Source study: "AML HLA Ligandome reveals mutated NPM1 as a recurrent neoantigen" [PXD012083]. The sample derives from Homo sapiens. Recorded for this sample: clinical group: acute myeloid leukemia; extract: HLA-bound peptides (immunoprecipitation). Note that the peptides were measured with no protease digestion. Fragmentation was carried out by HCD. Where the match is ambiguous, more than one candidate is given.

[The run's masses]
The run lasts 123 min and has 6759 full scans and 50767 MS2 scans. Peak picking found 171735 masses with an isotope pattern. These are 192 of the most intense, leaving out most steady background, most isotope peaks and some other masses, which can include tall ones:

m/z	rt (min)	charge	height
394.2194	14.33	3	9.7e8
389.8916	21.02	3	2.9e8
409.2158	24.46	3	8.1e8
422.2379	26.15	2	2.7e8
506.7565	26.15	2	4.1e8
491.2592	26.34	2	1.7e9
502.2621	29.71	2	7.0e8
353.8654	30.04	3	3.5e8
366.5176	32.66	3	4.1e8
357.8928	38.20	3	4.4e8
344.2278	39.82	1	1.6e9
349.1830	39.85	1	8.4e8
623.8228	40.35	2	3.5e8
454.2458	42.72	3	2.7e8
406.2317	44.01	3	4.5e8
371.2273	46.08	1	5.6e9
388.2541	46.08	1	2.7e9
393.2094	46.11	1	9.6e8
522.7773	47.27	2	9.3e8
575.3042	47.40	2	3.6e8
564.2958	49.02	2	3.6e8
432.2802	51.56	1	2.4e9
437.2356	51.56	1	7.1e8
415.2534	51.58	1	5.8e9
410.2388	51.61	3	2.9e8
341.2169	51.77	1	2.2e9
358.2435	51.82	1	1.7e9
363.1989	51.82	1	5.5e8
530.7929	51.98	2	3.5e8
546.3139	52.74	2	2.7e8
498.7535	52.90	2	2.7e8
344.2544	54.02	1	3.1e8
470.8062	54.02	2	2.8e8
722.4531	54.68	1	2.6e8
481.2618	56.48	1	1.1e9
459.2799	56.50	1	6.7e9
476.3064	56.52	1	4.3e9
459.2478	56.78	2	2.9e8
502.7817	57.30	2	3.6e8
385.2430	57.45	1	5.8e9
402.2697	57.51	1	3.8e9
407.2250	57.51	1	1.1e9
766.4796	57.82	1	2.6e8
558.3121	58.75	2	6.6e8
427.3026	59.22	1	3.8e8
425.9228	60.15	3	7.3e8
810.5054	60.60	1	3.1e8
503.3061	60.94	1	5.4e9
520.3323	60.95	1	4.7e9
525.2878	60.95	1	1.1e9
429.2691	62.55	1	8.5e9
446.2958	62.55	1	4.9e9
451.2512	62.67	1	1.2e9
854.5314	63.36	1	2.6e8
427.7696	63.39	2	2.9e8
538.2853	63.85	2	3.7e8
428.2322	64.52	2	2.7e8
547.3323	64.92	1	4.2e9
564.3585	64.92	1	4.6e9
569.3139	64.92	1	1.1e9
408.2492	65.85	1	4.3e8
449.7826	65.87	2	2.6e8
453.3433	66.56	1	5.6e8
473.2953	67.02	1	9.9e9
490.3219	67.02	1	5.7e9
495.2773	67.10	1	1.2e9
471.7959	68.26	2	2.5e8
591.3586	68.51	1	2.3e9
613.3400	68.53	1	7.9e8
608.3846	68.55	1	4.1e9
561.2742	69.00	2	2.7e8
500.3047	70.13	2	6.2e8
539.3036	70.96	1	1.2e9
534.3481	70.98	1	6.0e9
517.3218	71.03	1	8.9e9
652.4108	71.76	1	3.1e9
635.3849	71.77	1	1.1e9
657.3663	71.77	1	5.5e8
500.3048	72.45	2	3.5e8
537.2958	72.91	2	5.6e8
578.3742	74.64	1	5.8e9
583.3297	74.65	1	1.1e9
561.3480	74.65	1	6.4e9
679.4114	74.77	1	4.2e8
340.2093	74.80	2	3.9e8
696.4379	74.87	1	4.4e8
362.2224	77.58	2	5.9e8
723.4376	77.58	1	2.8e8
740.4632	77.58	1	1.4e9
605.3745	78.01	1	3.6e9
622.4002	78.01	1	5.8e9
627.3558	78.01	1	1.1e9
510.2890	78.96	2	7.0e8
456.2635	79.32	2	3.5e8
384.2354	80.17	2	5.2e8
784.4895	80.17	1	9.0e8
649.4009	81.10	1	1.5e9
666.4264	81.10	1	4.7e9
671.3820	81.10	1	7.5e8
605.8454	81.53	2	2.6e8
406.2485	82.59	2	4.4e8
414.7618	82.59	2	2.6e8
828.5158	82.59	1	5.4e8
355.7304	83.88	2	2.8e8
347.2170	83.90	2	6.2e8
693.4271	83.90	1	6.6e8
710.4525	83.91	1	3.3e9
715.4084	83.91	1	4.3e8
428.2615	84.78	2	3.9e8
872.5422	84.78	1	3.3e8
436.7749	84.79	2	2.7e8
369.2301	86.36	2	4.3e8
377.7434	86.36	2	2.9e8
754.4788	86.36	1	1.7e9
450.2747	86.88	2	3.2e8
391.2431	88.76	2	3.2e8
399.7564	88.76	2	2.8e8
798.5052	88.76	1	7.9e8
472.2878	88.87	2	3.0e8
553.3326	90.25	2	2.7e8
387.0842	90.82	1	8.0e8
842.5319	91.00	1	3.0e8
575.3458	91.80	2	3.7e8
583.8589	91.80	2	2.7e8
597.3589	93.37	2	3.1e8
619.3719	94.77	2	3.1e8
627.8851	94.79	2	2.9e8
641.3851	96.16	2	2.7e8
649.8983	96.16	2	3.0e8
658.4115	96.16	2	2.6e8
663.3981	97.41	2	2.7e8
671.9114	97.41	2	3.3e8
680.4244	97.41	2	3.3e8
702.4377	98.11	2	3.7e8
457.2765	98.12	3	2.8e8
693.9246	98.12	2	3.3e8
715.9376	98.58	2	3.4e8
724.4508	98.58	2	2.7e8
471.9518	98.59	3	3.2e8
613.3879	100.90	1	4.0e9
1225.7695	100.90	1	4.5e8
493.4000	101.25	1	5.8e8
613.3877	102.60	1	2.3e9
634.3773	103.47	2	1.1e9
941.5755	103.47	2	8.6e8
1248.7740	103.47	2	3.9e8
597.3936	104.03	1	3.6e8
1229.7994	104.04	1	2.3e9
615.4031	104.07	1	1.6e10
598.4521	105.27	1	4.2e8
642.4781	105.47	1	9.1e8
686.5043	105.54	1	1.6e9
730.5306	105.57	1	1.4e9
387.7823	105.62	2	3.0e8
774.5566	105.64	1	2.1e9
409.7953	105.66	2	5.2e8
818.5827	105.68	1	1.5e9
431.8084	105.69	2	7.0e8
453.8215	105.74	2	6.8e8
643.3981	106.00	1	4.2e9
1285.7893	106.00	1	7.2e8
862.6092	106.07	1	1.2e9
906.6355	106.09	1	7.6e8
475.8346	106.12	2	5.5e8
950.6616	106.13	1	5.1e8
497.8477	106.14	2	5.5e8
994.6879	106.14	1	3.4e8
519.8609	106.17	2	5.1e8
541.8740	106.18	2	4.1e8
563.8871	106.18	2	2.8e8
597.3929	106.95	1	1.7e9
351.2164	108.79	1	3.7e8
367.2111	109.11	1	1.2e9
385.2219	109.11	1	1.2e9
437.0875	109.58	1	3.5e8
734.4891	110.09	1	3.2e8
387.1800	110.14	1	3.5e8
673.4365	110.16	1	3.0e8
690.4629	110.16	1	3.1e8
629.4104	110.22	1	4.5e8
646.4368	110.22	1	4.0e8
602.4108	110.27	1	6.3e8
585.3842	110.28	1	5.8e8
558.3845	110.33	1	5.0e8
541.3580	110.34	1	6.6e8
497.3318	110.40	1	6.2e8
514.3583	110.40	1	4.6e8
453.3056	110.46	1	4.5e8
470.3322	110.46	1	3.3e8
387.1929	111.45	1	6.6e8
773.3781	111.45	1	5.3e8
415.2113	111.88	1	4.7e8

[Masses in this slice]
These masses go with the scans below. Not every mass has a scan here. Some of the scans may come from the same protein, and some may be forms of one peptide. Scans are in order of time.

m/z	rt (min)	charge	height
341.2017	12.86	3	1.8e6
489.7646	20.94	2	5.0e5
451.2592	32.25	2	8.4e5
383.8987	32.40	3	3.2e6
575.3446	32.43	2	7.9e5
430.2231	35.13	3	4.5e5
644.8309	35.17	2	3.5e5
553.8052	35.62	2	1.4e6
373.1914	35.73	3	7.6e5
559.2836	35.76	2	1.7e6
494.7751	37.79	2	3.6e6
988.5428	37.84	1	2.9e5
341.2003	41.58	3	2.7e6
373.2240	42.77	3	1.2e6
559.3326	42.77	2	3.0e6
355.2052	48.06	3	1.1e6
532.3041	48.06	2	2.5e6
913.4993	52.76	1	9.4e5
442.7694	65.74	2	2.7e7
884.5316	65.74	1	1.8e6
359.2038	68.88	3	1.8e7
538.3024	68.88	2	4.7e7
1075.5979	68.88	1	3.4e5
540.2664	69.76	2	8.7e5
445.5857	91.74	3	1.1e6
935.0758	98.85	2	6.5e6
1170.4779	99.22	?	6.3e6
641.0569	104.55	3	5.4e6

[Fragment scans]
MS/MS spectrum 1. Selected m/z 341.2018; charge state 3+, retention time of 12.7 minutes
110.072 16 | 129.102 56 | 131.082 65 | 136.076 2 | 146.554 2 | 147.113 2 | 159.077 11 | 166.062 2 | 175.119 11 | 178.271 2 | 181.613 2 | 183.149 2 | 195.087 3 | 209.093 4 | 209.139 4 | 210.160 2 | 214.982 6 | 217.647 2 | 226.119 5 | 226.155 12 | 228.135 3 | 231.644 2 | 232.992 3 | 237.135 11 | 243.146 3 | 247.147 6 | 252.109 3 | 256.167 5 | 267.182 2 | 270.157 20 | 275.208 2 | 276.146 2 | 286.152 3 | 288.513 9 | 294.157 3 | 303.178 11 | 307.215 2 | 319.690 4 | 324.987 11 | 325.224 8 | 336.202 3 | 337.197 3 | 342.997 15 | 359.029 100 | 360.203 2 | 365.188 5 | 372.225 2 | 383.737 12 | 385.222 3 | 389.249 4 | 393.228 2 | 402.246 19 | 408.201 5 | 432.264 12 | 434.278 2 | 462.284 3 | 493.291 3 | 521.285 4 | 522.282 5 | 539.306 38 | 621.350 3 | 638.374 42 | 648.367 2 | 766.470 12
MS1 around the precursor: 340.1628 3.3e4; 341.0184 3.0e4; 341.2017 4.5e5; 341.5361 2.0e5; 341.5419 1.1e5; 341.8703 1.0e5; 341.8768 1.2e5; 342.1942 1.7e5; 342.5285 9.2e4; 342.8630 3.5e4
Proposed sequence: SAPKVHVQR
Estimated probability: 0.99
Annotation: 131.08 a2 | 638.37 y5 | 539.31 y4 | 270.16 y4^2 | 402.25 y3 | 110.07 imm(H) | 432.26 y7^2 | 383.74 y6^2 | 226.16 int(PK) | 766.47 y6 | 303.18 y2 | 159.08 b2 | 175.12 y1 | 237.14 int(VH) | 288.51 y7^3 | 325.22 int(PKV) | 522.28 y4-NH3 | 209.14 int(VH-CO) | 319.69 y5^2 | 336.20 int(VHV) | 621.35 y5-NH3 | 228.14 a3 | 385.22 y3-NH3 | 462.28 int(PKVH) | 286.15 y2-NH3

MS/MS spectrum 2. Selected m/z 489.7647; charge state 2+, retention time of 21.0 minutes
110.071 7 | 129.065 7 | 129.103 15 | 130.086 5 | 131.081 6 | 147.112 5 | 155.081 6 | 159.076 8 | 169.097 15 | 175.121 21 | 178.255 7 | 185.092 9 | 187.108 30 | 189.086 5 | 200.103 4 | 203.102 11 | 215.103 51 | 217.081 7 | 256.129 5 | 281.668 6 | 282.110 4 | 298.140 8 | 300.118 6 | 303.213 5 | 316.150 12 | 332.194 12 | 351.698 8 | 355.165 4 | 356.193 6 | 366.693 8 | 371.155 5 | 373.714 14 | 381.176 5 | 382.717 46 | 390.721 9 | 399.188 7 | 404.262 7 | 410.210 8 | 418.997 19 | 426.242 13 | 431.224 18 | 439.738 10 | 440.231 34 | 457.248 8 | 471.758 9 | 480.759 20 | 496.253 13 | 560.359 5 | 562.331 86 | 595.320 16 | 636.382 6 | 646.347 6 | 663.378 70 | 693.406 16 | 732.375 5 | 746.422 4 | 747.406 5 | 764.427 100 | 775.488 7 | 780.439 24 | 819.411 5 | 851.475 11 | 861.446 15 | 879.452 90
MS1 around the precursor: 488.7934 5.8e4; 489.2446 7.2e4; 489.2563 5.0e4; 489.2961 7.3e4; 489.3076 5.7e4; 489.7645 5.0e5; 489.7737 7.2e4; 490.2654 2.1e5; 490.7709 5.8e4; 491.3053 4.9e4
Proposed sequence: VDTTASTKR
Estimated probability: 0.99
Annotation: 764.43 y7 | 879.45 y8 | 562.33 y5 | 663.38 y6 | 215.10 b2 | 382.72 y7^2 | 440.23 y8^2 | 187.11 a2 | 175.12 y1 | 480.76 prec-H2O^2 | 431.22 y8-H2O^2 | 861.45 y8-H2O | 373.71 y7-H2O^2 | 332.19 y6^2 | 316.15 b3 | 203.10 int(TT) | 185.09 int(TT-H2O) | 298.14 b3-H2O | 159.08 int(AS) | 217.08 int(DT) | 399.19 b4-H2O | 404.26 y3 | 131.08 int(AS-CO) | 281.67 y5^2 | 646.35 y6-NH3 | 747.41 y7-NH3 | 189.09 int(ST) | 303.21 y2 | 746.42 y7-H2O

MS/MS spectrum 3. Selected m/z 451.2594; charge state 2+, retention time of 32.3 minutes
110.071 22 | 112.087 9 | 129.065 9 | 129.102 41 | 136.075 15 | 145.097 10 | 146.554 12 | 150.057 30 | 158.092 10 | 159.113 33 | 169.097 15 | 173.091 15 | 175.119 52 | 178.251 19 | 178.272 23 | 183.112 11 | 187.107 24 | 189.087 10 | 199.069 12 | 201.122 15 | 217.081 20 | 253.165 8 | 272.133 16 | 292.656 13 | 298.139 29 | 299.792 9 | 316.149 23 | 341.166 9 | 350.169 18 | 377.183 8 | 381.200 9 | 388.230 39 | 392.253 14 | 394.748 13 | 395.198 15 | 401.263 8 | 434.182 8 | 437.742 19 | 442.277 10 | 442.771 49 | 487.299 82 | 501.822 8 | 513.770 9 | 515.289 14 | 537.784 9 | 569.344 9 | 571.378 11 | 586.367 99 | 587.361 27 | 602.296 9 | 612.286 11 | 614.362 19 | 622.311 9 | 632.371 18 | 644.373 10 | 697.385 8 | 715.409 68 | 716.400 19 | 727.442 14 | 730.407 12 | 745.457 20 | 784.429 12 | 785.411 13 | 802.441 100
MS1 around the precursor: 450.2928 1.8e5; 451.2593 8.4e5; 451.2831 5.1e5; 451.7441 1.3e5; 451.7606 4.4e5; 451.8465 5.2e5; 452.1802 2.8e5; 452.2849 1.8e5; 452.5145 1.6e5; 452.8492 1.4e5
Proposed sequence: VSEVVVNR
Estimated probability: 0.99
Annotation: 802.44 y7 | 586.37 y5 | 487.30 y4 | 715.41 y6 | 175.12 y1 | 388.23 y3 | 159.11 a2 | 298.14 b3-H2O | 187.11 b2 | 316.15 b3 | 217.08 int(SE) | 272.13 y2-NH3 | 169.10 b2-H2O | 785.41 y7-NH3 | 784.43 y7-H2O | 199.07 int(SE-H2O) | 189.09 int(SE-CO) | 158.09 y1-NH3 | 569.34 y5-NH3 | 112.09 imm(R-NH3)

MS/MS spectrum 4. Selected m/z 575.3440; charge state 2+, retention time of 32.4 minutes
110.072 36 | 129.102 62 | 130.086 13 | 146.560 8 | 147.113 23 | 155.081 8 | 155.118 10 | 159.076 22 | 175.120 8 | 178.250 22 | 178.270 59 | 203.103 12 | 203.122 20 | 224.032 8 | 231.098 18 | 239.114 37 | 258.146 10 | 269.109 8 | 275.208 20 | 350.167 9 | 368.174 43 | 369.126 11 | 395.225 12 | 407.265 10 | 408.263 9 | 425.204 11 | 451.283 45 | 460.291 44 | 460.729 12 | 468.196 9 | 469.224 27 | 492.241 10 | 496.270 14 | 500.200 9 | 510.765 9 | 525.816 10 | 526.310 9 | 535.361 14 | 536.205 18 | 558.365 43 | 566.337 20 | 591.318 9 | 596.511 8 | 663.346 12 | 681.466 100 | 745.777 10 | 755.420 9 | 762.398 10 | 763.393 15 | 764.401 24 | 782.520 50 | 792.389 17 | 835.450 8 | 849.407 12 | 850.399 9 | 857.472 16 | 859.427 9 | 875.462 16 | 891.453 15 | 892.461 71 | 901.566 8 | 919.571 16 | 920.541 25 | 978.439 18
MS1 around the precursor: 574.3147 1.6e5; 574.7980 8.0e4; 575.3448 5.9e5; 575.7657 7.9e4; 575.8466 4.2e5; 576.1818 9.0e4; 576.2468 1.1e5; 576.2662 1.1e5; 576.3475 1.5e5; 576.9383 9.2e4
Proposed sequence: VMHTPPVLKK
Estimated probability: 0.99
Annotation: 681.47 y6 | 129.10 y1-H2O | 782.52 y7 | 451.28 y8-H2O^2 | 460.29 y8^2 | 368.17 b3 | 110.07 imm(H) | 469.22 b4 | 147.11 y1 | 566.34 prec-H2O^2 | 203.12 a2 | 275.21 y2 | 919.57 y8 | 857.47 b8-H2O | 535.36 int(PPVLK) | 130.09 y1-NH3 | 407.27 int(PPVL) | 762.40 b7 | 525.82 y9^2 | 350.17 b3-H2O | 901.57 y8-H2O
Likely interfering peptide: SAVGATAVETSR, 2+, precursor 574.80. Ions: 159.08 b2 | 175.12 y1 | 258.15 b3 | 492.24 y4 | 763.39 y7 | 891.45 y9

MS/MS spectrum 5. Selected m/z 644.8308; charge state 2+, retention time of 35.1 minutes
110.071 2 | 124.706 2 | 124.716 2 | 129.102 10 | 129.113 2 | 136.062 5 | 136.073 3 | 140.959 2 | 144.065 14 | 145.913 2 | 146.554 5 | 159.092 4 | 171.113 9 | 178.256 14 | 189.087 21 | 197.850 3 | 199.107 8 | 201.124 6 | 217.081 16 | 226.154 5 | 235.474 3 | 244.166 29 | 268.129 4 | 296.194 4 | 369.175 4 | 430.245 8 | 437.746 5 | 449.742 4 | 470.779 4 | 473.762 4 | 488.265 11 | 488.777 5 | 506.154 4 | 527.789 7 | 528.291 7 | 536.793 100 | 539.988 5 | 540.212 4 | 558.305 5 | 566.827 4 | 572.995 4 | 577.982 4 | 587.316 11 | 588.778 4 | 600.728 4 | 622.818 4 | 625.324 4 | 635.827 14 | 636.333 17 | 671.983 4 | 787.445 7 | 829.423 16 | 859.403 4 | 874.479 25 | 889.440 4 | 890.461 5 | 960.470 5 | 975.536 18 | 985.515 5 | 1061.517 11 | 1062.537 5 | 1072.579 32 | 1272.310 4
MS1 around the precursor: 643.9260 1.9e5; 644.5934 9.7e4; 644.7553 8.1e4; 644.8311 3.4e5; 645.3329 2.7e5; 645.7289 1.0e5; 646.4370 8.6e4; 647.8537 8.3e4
Proposed sequence: DTPTSTKQWPK
Estimated probability: 0.99
Annotation: 536.79 y9^2 | 1072.58 y9 | 244.17 y2 | 874.48 y7 | 189.09 a2 | 975.54 y8 | 636.33 prec-H2O^2+i | 217.08 b2 | 635.83 prec-H2O^2 | 587.32 y10^2 | 488.27 y8^2 | 129.10 y1-H2O | 171.11 int(TP-CO) | 199.11 int(TP) | 430.25 y3 | 528.29 y9-H2O^2+i | 787.45 y6 | 527.79 y9-H2O^2 | 558.31 y4 | 437.75 y7^2 | 226.15 y2-H2O | 159.09 imm(W)

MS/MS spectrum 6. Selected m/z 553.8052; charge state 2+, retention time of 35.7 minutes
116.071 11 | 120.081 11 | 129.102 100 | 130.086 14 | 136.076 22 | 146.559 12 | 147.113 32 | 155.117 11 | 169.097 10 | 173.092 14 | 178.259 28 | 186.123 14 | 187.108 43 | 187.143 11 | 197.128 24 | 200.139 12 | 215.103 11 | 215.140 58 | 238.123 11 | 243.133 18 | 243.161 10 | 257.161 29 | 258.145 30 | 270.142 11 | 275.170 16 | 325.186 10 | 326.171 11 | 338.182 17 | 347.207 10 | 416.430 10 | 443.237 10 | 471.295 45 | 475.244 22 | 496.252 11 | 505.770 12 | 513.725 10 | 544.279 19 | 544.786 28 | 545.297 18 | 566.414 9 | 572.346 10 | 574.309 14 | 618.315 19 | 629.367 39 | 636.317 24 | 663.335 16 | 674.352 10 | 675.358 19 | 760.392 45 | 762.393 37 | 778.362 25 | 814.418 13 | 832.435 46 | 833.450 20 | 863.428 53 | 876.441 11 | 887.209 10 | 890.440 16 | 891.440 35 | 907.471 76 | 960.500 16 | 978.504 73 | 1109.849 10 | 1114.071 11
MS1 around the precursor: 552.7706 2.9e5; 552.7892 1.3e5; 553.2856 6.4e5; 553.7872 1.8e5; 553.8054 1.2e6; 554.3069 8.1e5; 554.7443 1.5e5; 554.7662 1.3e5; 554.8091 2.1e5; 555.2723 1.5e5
Proposed sequence: KAFMGTPVQK
Estimated probability: 0.99
Annotation: 129.10 y1-H2O | 907.47 y8 | 978.50 y9 | 832.44 b8 | 471.30 y4 | 760.39 y7 | 629.37 y6 | 147.11 y1 | 258.15 y2-NH3 | 257.16 y2-H2O | 636.32 b6 | 618.32 b6-H2O | 545.30 prec-NH3^2 | 890.44 y8-NH3 | 275.17 y2 | 960.50 b9 | 130.09 y1-NH3 | 814.42 b8-H2O | 200.14 b2 | 120.08 imm(F) | 347.21 b3 | 572.35 y5 | 325.19 int(PVQ)

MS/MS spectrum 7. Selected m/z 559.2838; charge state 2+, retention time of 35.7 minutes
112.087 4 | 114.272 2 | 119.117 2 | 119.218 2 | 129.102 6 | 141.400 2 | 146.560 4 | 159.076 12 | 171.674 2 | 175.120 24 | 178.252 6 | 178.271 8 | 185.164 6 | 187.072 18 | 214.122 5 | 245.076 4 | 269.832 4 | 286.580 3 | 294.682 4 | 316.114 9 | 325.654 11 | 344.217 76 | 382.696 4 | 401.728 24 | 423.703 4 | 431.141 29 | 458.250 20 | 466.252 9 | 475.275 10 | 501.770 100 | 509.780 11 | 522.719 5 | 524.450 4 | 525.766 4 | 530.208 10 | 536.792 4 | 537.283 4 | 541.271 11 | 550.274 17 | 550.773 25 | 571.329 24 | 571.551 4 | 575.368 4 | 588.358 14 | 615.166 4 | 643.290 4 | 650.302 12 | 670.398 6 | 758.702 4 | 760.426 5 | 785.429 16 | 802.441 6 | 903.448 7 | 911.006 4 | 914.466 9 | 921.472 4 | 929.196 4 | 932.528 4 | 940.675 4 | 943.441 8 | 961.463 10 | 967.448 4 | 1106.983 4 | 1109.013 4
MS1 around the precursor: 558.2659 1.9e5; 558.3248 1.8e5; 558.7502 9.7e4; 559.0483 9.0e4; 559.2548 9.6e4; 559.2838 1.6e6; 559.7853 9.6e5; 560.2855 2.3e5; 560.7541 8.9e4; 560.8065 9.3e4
Proposed sequence: DAEDVIGSRR
Estimated probability: 0.99
Annotation: 501.77 y9^2 | 344.22 y6^2 | 431.14 b4 | 550.77 prec-NH3^2 | 401.73 y7^2 | 571.33 y5-NH3 | 175.12 y1 | 458.25 y4-NH3 | 187.07 b2 | 550.27 prec-H2O^2 | 785.43 y7-NH3 | 588.36 y5 | 159.08 a2 | 530.21 b5 | 475.28 y4 | 316.11 b3 | 914.47 y8-NH3 | 466.25 y8^2 | 943.44 b9 | 802.44 y7 | 670.40 y6-NH3 | 245.08 int(ED) | 294.68 y5^2 | 112.09 imm(R-NH3) | 643.29 b6

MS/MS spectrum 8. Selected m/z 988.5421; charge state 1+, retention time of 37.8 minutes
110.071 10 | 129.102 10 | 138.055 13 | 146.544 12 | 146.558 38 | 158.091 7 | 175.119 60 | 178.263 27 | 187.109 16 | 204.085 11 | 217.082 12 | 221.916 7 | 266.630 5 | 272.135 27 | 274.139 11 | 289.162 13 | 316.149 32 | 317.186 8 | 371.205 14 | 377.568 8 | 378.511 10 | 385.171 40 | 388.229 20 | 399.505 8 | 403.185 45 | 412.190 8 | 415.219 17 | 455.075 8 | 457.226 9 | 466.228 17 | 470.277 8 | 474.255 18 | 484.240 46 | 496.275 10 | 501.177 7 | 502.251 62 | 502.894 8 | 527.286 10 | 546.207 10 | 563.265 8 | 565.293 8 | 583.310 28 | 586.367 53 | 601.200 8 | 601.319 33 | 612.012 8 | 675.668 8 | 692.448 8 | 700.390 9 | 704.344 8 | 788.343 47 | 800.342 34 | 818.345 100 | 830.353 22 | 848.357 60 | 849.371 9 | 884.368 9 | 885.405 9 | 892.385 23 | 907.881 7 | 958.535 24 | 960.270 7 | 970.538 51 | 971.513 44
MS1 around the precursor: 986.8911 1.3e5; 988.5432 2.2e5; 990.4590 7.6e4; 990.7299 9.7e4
Relative to scan 3, the neutral mass is about 87.03 Da heavier. Shared peaks include scan 3's y1, y3 and y5. Moved by the same mass: that scan's b2 to 274.14 (b3 here), b3 to 403.19 (b4 here).
Proposed sequence: SVSEVVVNR
Estimated probability: 0.99
Annotation: 502.25 b5 | 175.12 y1 | 586.37 y5 | 970.54 prec-H2O | 484.24 b5-H2O | 403.19 b4 | 971.51 prec-NH3 | 385.17 b4-H2O | 601.32 b6 | 316.15 int(VSE) | 583.31 b6-H2O | 388.23 y3 | 474.26 a5 | 415.22 int(VSEV) | 187.11 b2 | 289.16 y2 | 217.08 int(SE) | 274.14 b3 | 700.39 b7 | 470.28 y4-NH3

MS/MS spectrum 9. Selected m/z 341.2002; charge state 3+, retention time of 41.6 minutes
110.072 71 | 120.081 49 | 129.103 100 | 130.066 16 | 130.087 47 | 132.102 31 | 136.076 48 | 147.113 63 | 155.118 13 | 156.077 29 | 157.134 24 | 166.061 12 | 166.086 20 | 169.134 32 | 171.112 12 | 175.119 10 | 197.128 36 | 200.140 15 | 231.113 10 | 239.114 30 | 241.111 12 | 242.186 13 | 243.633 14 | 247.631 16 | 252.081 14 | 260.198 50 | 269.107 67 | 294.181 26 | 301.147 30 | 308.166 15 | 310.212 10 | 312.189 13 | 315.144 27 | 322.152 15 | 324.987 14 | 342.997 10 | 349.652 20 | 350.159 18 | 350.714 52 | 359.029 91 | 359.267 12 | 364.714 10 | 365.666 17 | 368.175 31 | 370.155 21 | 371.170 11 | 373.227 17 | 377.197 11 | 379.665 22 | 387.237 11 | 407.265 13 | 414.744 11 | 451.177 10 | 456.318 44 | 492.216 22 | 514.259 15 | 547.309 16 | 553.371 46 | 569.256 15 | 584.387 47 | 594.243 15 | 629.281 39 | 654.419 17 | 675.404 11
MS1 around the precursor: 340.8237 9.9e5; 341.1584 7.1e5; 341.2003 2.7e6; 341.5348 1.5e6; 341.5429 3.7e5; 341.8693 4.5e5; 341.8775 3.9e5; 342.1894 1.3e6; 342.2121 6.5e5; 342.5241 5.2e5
Compared with scan 4, this peptide measures about 128.09 Da lighter. The peaks in common include that scan's b3 and y1. Moved by the same mass: scan 4's y6 to 553.37 (y5 here), y7 to 654.42 (y6 here).
Proposed sequence: VMHTPPVLK
Estimated probability: 0.99
Annotation: 129.10 y1-H2O | 110.07 imm(H) | 147.11 y1 | 260.20 y2 | 130.09 y1-NH3 | 553.37 y5 | 456.32 y4 | 368.18 b3 | 294.18 int(PPV) | 370.16 int(MHT) | 654.42 y6 | 242.19 y2-H2O | 407.27 int(PPVL) | 359.27 y3 | 387.24 y7-H2O^2 | 231.11 b2 | 310.21 int(PVL)

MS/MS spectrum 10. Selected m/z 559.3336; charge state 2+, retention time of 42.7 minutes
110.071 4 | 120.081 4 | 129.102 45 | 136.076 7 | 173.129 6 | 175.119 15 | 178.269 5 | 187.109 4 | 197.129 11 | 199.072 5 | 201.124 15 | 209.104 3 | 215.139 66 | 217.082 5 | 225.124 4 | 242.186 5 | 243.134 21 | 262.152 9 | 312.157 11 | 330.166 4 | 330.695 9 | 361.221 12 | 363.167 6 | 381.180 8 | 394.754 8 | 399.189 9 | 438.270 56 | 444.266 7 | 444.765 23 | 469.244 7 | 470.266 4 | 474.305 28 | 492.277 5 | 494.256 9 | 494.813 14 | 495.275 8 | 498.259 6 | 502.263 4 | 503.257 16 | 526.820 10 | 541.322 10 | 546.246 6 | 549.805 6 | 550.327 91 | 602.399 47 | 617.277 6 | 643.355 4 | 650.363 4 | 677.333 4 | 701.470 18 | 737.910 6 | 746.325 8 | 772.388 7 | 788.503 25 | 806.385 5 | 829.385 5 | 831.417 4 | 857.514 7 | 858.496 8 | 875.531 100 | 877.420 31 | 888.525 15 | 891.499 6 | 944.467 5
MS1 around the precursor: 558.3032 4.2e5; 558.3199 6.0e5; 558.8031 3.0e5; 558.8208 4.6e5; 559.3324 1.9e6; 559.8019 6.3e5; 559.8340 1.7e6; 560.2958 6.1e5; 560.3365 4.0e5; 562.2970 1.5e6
Proposed sequence: EISSVKLVSR
Estimated probability: 0.99
Annotation: 875.53 y8 | 550.33 prec-H2O^2 | 215.14 a2 | 438.27 y8^2 | 602.40 y5 | 474.31 y4 | 788.50 y7 | 243.13 b2 | 701.47 y6 | 201.12 int(IS) | 175.12 y1 | 494.81 y9^2 | 361.22 y3 | 312.16 b3-H2O | 262.15 y2 | 399.19 b4-H2O | 394.75 y7^2 | 858.50 y8-NH3 | 857.51 y8-H2O | 173.13 int(IS-CO) | 498.26 b5-H2O | 242.19 int(KL) | 225.12 b2-H2O | 330.17 b3 | 187.11 int(SV)

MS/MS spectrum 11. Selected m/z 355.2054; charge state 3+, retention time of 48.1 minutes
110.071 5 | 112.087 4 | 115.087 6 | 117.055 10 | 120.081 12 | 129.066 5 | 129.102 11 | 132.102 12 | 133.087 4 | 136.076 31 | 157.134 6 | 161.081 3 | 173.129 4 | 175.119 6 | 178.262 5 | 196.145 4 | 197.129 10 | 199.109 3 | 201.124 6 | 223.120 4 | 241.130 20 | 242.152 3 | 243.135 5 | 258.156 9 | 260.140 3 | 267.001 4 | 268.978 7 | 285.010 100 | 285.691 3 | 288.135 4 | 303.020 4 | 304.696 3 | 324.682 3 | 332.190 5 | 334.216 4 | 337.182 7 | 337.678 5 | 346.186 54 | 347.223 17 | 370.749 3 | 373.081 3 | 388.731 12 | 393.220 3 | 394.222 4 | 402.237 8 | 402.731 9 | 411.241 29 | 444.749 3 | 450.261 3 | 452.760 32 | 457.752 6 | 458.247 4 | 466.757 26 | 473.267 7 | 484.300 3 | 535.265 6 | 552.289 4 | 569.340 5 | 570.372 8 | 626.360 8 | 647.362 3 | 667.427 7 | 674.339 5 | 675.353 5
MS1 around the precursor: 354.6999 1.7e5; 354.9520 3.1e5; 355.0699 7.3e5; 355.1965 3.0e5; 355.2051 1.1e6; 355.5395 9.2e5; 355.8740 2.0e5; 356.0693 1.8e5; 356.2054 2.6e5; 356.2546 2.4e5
Proposed sequence: TRYGGRLQI
Estimated probability: 0.99
Annotation: 346.19 b6^2 | 136.08 imm(Y) | 466.76 b8^2 | 241.13 b2-NH3 | 132.10 y1 | 402.73 b7^2 | 258.16 b2 | 626.36 y6-NH3 | 337.18 b6-H2O^2 | 473.27 y8-NH3^2 | 457.75 b8-H2O^2 | 535.27 b5 | 569.34 y5-NH3 | 674.34 b6-NH3 | 243.14 y2-NH3 | 458.25 b8-NH3^2 | 112.09 imm(R-NH3) | 242.15 y2-H2O

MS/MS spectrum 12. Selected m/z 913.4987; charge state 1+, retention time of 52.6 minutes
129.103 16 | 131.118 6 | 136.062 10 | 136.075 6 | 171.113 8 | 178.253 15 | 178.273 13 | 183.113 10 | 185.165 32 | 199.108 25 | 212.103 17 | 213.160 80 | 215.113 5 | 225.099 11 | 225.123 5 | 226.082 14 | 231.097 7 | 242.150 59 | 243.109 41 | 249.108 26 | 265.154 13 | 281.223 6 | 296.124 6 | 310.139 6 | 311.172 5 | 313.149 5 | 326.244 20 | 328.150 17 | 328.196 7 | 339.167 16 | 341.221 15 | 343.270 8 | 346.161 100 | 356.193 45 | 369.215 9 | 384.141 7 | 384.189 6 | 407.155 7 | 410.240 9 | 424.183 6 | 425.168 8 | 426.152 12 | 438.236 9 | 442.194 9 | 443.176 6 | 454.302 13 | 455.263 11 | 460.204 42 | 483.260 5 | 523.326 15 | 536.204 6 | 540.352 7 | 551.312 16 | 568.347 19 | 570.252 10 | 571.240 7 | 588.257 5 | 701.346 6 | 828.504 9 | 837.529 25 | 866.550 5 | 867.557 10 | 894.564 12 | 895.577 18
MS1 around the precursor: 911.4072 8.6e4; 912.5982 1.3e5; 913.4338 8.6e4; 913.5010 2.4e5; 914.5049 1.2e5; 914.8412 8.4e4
Proposed sequence: IVIQNPTE
Estimated probability: 0.95
Annotation: 346.16 y3 | 213.16 b2 | 356.19 int(IQN) | 460.20 y4 | 185.17 a2 | 249.11 y2 | 326.24 b3 | 568.35 b5 | 328.15 y3-H2O | 341.22 int(VIQ) | 454.30 b4 | 455.26 int(VIQN) | 570.25 y5-H2O | 442.19 y4-H2O | 571.24 y5-NH3 | 231.10 y2-H2O | 540.35 a5 | 701.35 y6 | 443.18 y4-NH3 | 313.15 int(NPT) | 588.26 y5

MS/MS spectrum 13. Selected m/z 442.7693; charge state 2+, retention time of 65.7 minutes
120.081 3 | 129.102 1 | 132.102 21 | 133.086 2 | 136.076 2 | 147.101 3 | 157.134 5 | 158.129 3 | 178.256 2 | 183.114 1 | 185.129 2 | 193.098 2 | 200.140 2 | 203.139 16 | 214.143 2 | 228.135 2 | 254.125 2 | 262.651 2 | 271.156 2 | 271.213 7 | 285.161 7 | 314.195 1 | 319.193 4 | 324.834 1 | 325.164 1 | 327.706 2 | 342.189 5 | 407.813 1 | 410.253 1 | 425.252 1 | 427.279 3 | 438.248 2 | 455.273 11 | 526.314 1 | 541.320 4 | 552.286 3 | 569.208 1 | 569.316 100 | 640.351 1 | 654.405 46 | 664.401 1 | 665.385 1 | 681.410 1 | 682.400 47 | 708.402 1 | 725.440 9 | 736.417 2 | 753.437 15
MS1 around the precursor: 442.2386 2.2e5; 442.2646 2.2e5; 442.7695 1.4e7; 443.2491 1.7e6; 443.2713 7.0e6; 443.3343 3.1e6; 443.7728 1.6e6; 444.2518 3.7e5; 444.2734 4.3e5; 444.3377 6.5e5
Proposed sequence: NRAINIAL
Estimated probability: 0.95
Annotation: 569.32 b5 | 682.40 b6 | 654.41 a6 | 132.10 y1 | 203.14 y2 | 753.44 b7 | 455.27 b4 | 725.44 a7 | 285.16 b5^2 | 342.19 b3 | 541.32 a5 | 552.29 b5-NH3 | 427.28 a4 | 185.13 y2-H2O | 228.14 int(IN) | 200.14 int(IN-CO) | 438.25 b4-NH3 | 254.13 b2-NH3 | 736.42 b7-NH3 | 325.16 b3-NH3 | 314.20 a3

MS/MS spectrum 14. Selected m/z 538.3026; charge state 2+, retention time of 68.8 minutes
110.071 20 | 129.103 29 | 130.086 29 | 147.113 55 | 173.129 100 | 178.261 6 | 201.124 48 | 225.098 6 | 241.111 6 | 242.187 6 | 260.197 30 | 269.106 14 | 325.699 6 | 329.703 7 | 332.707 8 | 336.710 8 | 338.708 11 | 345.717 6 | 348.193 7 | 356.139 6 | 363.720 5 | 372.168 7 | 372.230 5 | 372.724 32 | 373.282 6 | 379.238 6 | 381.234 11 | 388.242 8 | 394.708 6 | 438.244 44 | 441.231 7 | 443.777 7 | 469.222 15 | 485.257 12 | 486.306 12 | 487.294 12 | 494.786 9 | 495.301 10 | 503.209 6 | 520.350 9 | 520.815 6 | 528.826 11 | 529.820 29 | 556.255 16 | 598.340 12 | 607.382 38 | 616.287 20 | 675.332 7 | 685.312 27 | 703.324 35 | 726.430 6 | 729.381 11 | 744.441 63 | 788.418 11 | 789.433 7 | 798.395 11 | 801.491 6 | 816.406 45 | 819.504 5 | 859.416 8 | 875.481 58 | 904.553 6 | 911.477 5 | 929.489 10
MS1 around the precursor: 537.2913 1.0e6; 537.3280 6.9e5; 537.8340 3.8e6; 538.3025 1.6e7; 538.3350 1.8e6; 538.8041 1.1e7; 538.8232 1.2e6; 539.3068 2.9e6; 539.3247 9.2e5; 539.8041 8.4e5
Proposed sequence: SLMHSFILK
Estimated probability: 0.99
Annotation: 173.13 a2 | 744.44 y6 | 875.48 y7 | 147.11 y1 | 201.12 b2 | 816.41 b7 | 438.24 y7^2 | 607.38 y5 | 703.32 b6 | 372.72 y6^2 | 260.20 y2 | 129.10 y1-H2O | 130.09 y1-NH3 | 685.31 b6-H2O | 110.07 imm(H) | 556.26 b5 | 469.22 b4 | 269.11 int(MH) | 798.40 b7-H2O | 788.42 a7 | 929.49 b8 | 494.79 y8^2 | 520.35 y4 | 348.19 int(SFI) | 441.23 a4 | 675.33 a6 | 372.17 int(HSF) | 726.43 y6-H2O | 503.21 int(MHSF) | 373.28 y3 | 242.19 y2-H2O | 225.10 int(HS) | 356.14 int(MHS) | 241.11 int(MH-CO) | 911.48 b8-H2O | 363.72 y6-H2O^2

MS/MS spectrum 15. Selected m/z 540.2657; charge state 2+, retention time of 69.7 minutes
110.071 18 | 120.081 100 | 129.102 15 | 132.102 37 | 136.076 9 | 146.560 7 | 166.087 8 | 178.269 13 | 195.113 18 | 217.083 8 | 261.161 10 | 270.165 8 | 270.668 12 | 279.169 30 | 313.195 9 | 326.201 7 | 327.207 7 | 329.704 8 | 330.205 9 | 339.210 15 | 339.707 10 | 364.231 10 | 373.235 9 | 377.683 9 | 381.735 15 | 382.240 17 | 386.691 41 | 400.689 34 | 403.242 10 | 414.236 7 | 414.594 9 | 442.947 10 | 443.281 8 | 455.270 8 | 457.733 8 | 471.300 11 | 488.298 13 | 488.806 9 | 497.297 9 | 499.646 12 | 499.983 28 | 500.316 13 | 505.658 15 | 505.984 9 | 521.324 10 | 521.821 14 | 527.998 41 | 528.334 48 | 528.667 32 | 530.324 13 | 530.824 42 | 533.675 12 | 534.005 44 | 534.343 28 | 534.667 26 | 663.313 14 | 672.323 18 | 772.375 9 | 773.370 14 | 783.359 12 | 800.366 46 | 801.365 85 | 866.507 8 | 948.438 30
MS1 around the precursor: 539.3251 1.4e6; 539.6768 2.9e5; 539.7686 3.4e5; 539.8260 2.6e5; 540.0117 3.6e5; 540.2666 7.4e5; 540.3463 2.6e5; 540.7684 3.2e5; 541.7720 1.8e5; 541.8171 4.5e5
Proposed sequence: KADVEEEFL
Estimated probability: 0.98
Annotation: 120.08 imm(F) | 801.37 b7 | 132.10 y1 | 948.44 b8 | 279.17 y2 | 672.32 b6 | 773.37 a7 | 783.36 b7-H2O | 261.16 y2-H2O | 414.24 b4

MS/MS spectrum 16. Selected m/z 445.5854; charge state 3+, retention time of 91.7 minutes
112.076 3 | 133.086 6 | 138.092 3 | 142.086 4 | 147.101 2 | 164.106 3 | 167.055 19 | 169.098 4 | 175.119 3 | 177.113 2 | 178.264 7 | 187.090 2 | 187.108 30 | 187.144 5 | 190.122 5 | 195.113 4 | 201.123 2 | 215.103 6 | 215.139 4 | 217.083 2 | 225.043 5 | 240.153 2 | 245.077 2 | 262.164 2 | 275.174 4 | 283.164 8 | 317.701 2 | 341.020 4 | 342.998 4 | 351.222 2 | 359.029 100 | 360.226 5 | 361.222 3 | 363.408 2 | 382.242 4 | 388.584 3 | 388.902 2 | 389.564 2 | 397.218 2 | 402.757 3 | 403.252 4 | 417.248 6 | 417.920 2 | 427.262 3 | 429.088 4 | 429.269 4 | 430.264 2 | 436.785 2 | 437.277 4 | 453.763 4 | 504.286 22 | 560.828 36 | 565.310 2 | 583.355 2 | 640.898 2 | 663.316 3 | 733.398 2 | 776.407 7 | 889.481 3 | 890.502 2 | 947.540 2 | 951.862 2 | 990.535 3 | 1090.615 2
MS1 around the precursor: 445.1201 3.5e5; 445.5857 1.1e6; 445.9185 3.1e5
Proposed sequence: DVITIIDRSFR
Estimated probability: 0.99
Annotation: 560.83 y9^2 | 187.11 a2 | 504.29 y8^2 | 283.16 y4^2 | 776.41 y6-NH3 | 215.10 b2 | 453.76 y7^2 | 663.32 y5-NH3 | 990.54 y8-NH3 | 175.12 y1 | 397.22 y6^2

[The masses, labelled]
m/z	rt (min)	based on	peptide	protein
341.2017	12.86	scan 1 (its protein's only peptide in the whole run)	SAPKVHVQR	TEX2 (rests on one peptide)
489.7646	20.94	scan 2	VDTTASTKR	MKI67
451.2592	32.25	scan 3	VSEVVVNR	POLRMT
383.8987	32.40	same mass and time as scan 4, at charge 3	VMHTPPVLKK	MKI67
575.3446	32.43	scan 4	VMHTPPVLKK	MKI67
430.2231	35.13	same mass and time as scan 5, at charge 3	DTPTSTKQWPK	MKI67
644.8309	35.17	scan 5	DTPTSTKQWPK	MKI67
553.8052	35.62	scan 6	KAFMGTPVQK	MKI67
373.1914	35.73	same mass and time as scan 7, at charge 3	DAEDVIGSRR	MKI67
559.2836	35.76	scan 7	DAEDVIGSRR	MKI67
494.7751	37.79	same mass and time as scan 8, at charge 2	SVSEVVVNR	POLRMT
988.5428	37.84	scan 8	SVSEVVVNR	POLRMT
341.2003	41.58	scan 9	VMHTPPVLK	MKI67
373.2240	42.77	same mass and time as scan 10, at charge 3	EISSVKLVSR	MKI67
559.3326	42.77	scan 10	EISSVKLVSR	MKI67
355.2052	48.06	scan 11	TRYGGRLQI	POLRMT
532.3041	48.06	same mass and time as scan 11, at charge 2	TRYGGRLQI	POLRMT
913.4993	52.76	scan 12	IVIQNPTE	DYNLRB1
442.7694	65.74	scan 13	NRAINIAL	POP7
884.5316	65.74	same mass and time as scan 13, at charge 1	NRAINIAL	POP7
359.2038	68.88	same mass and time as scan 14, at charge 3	SLMHSFILK	DYNLRB1
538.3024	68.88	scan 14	SLMHSFILK	DYNLRB1
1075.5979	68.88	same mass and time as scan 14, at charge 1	SLMHSFILK	DYNLRB1
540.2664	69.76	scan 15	KADVEEEFL	MKI67
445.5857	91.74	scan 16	DVITIIDRSFR	MKI67
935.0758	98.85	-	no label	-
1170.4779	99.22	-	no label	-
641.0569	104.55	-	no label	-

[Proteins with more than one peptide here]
- Scans 2, 4, 5, 6, 7, 9, 10, 15 and 16: 9 peptides of Proliferation marker protein Ki-67 (MKI67, P46013). These scans cover residues 86-96, 205-214, 540-549, 1138-1148, 1153-1161, 1188-1197, 2714-2722 and 2894-2903 of its 3256 residues.
- Scans 3, 8 and 11: 3 peptides of DNA-directed RNA polymerase, mitochondrial (POLRMT, O00411). These scans cover residues 77-85 and 1002-1010 of its 1230 residues.
- Scans 12 and 14: 2 peptides of Dynein light chain roadblock-type 1 (DYNLRB1, Q9NP97). These scans cover residues 44-52 and 89-96 of its 96 residues.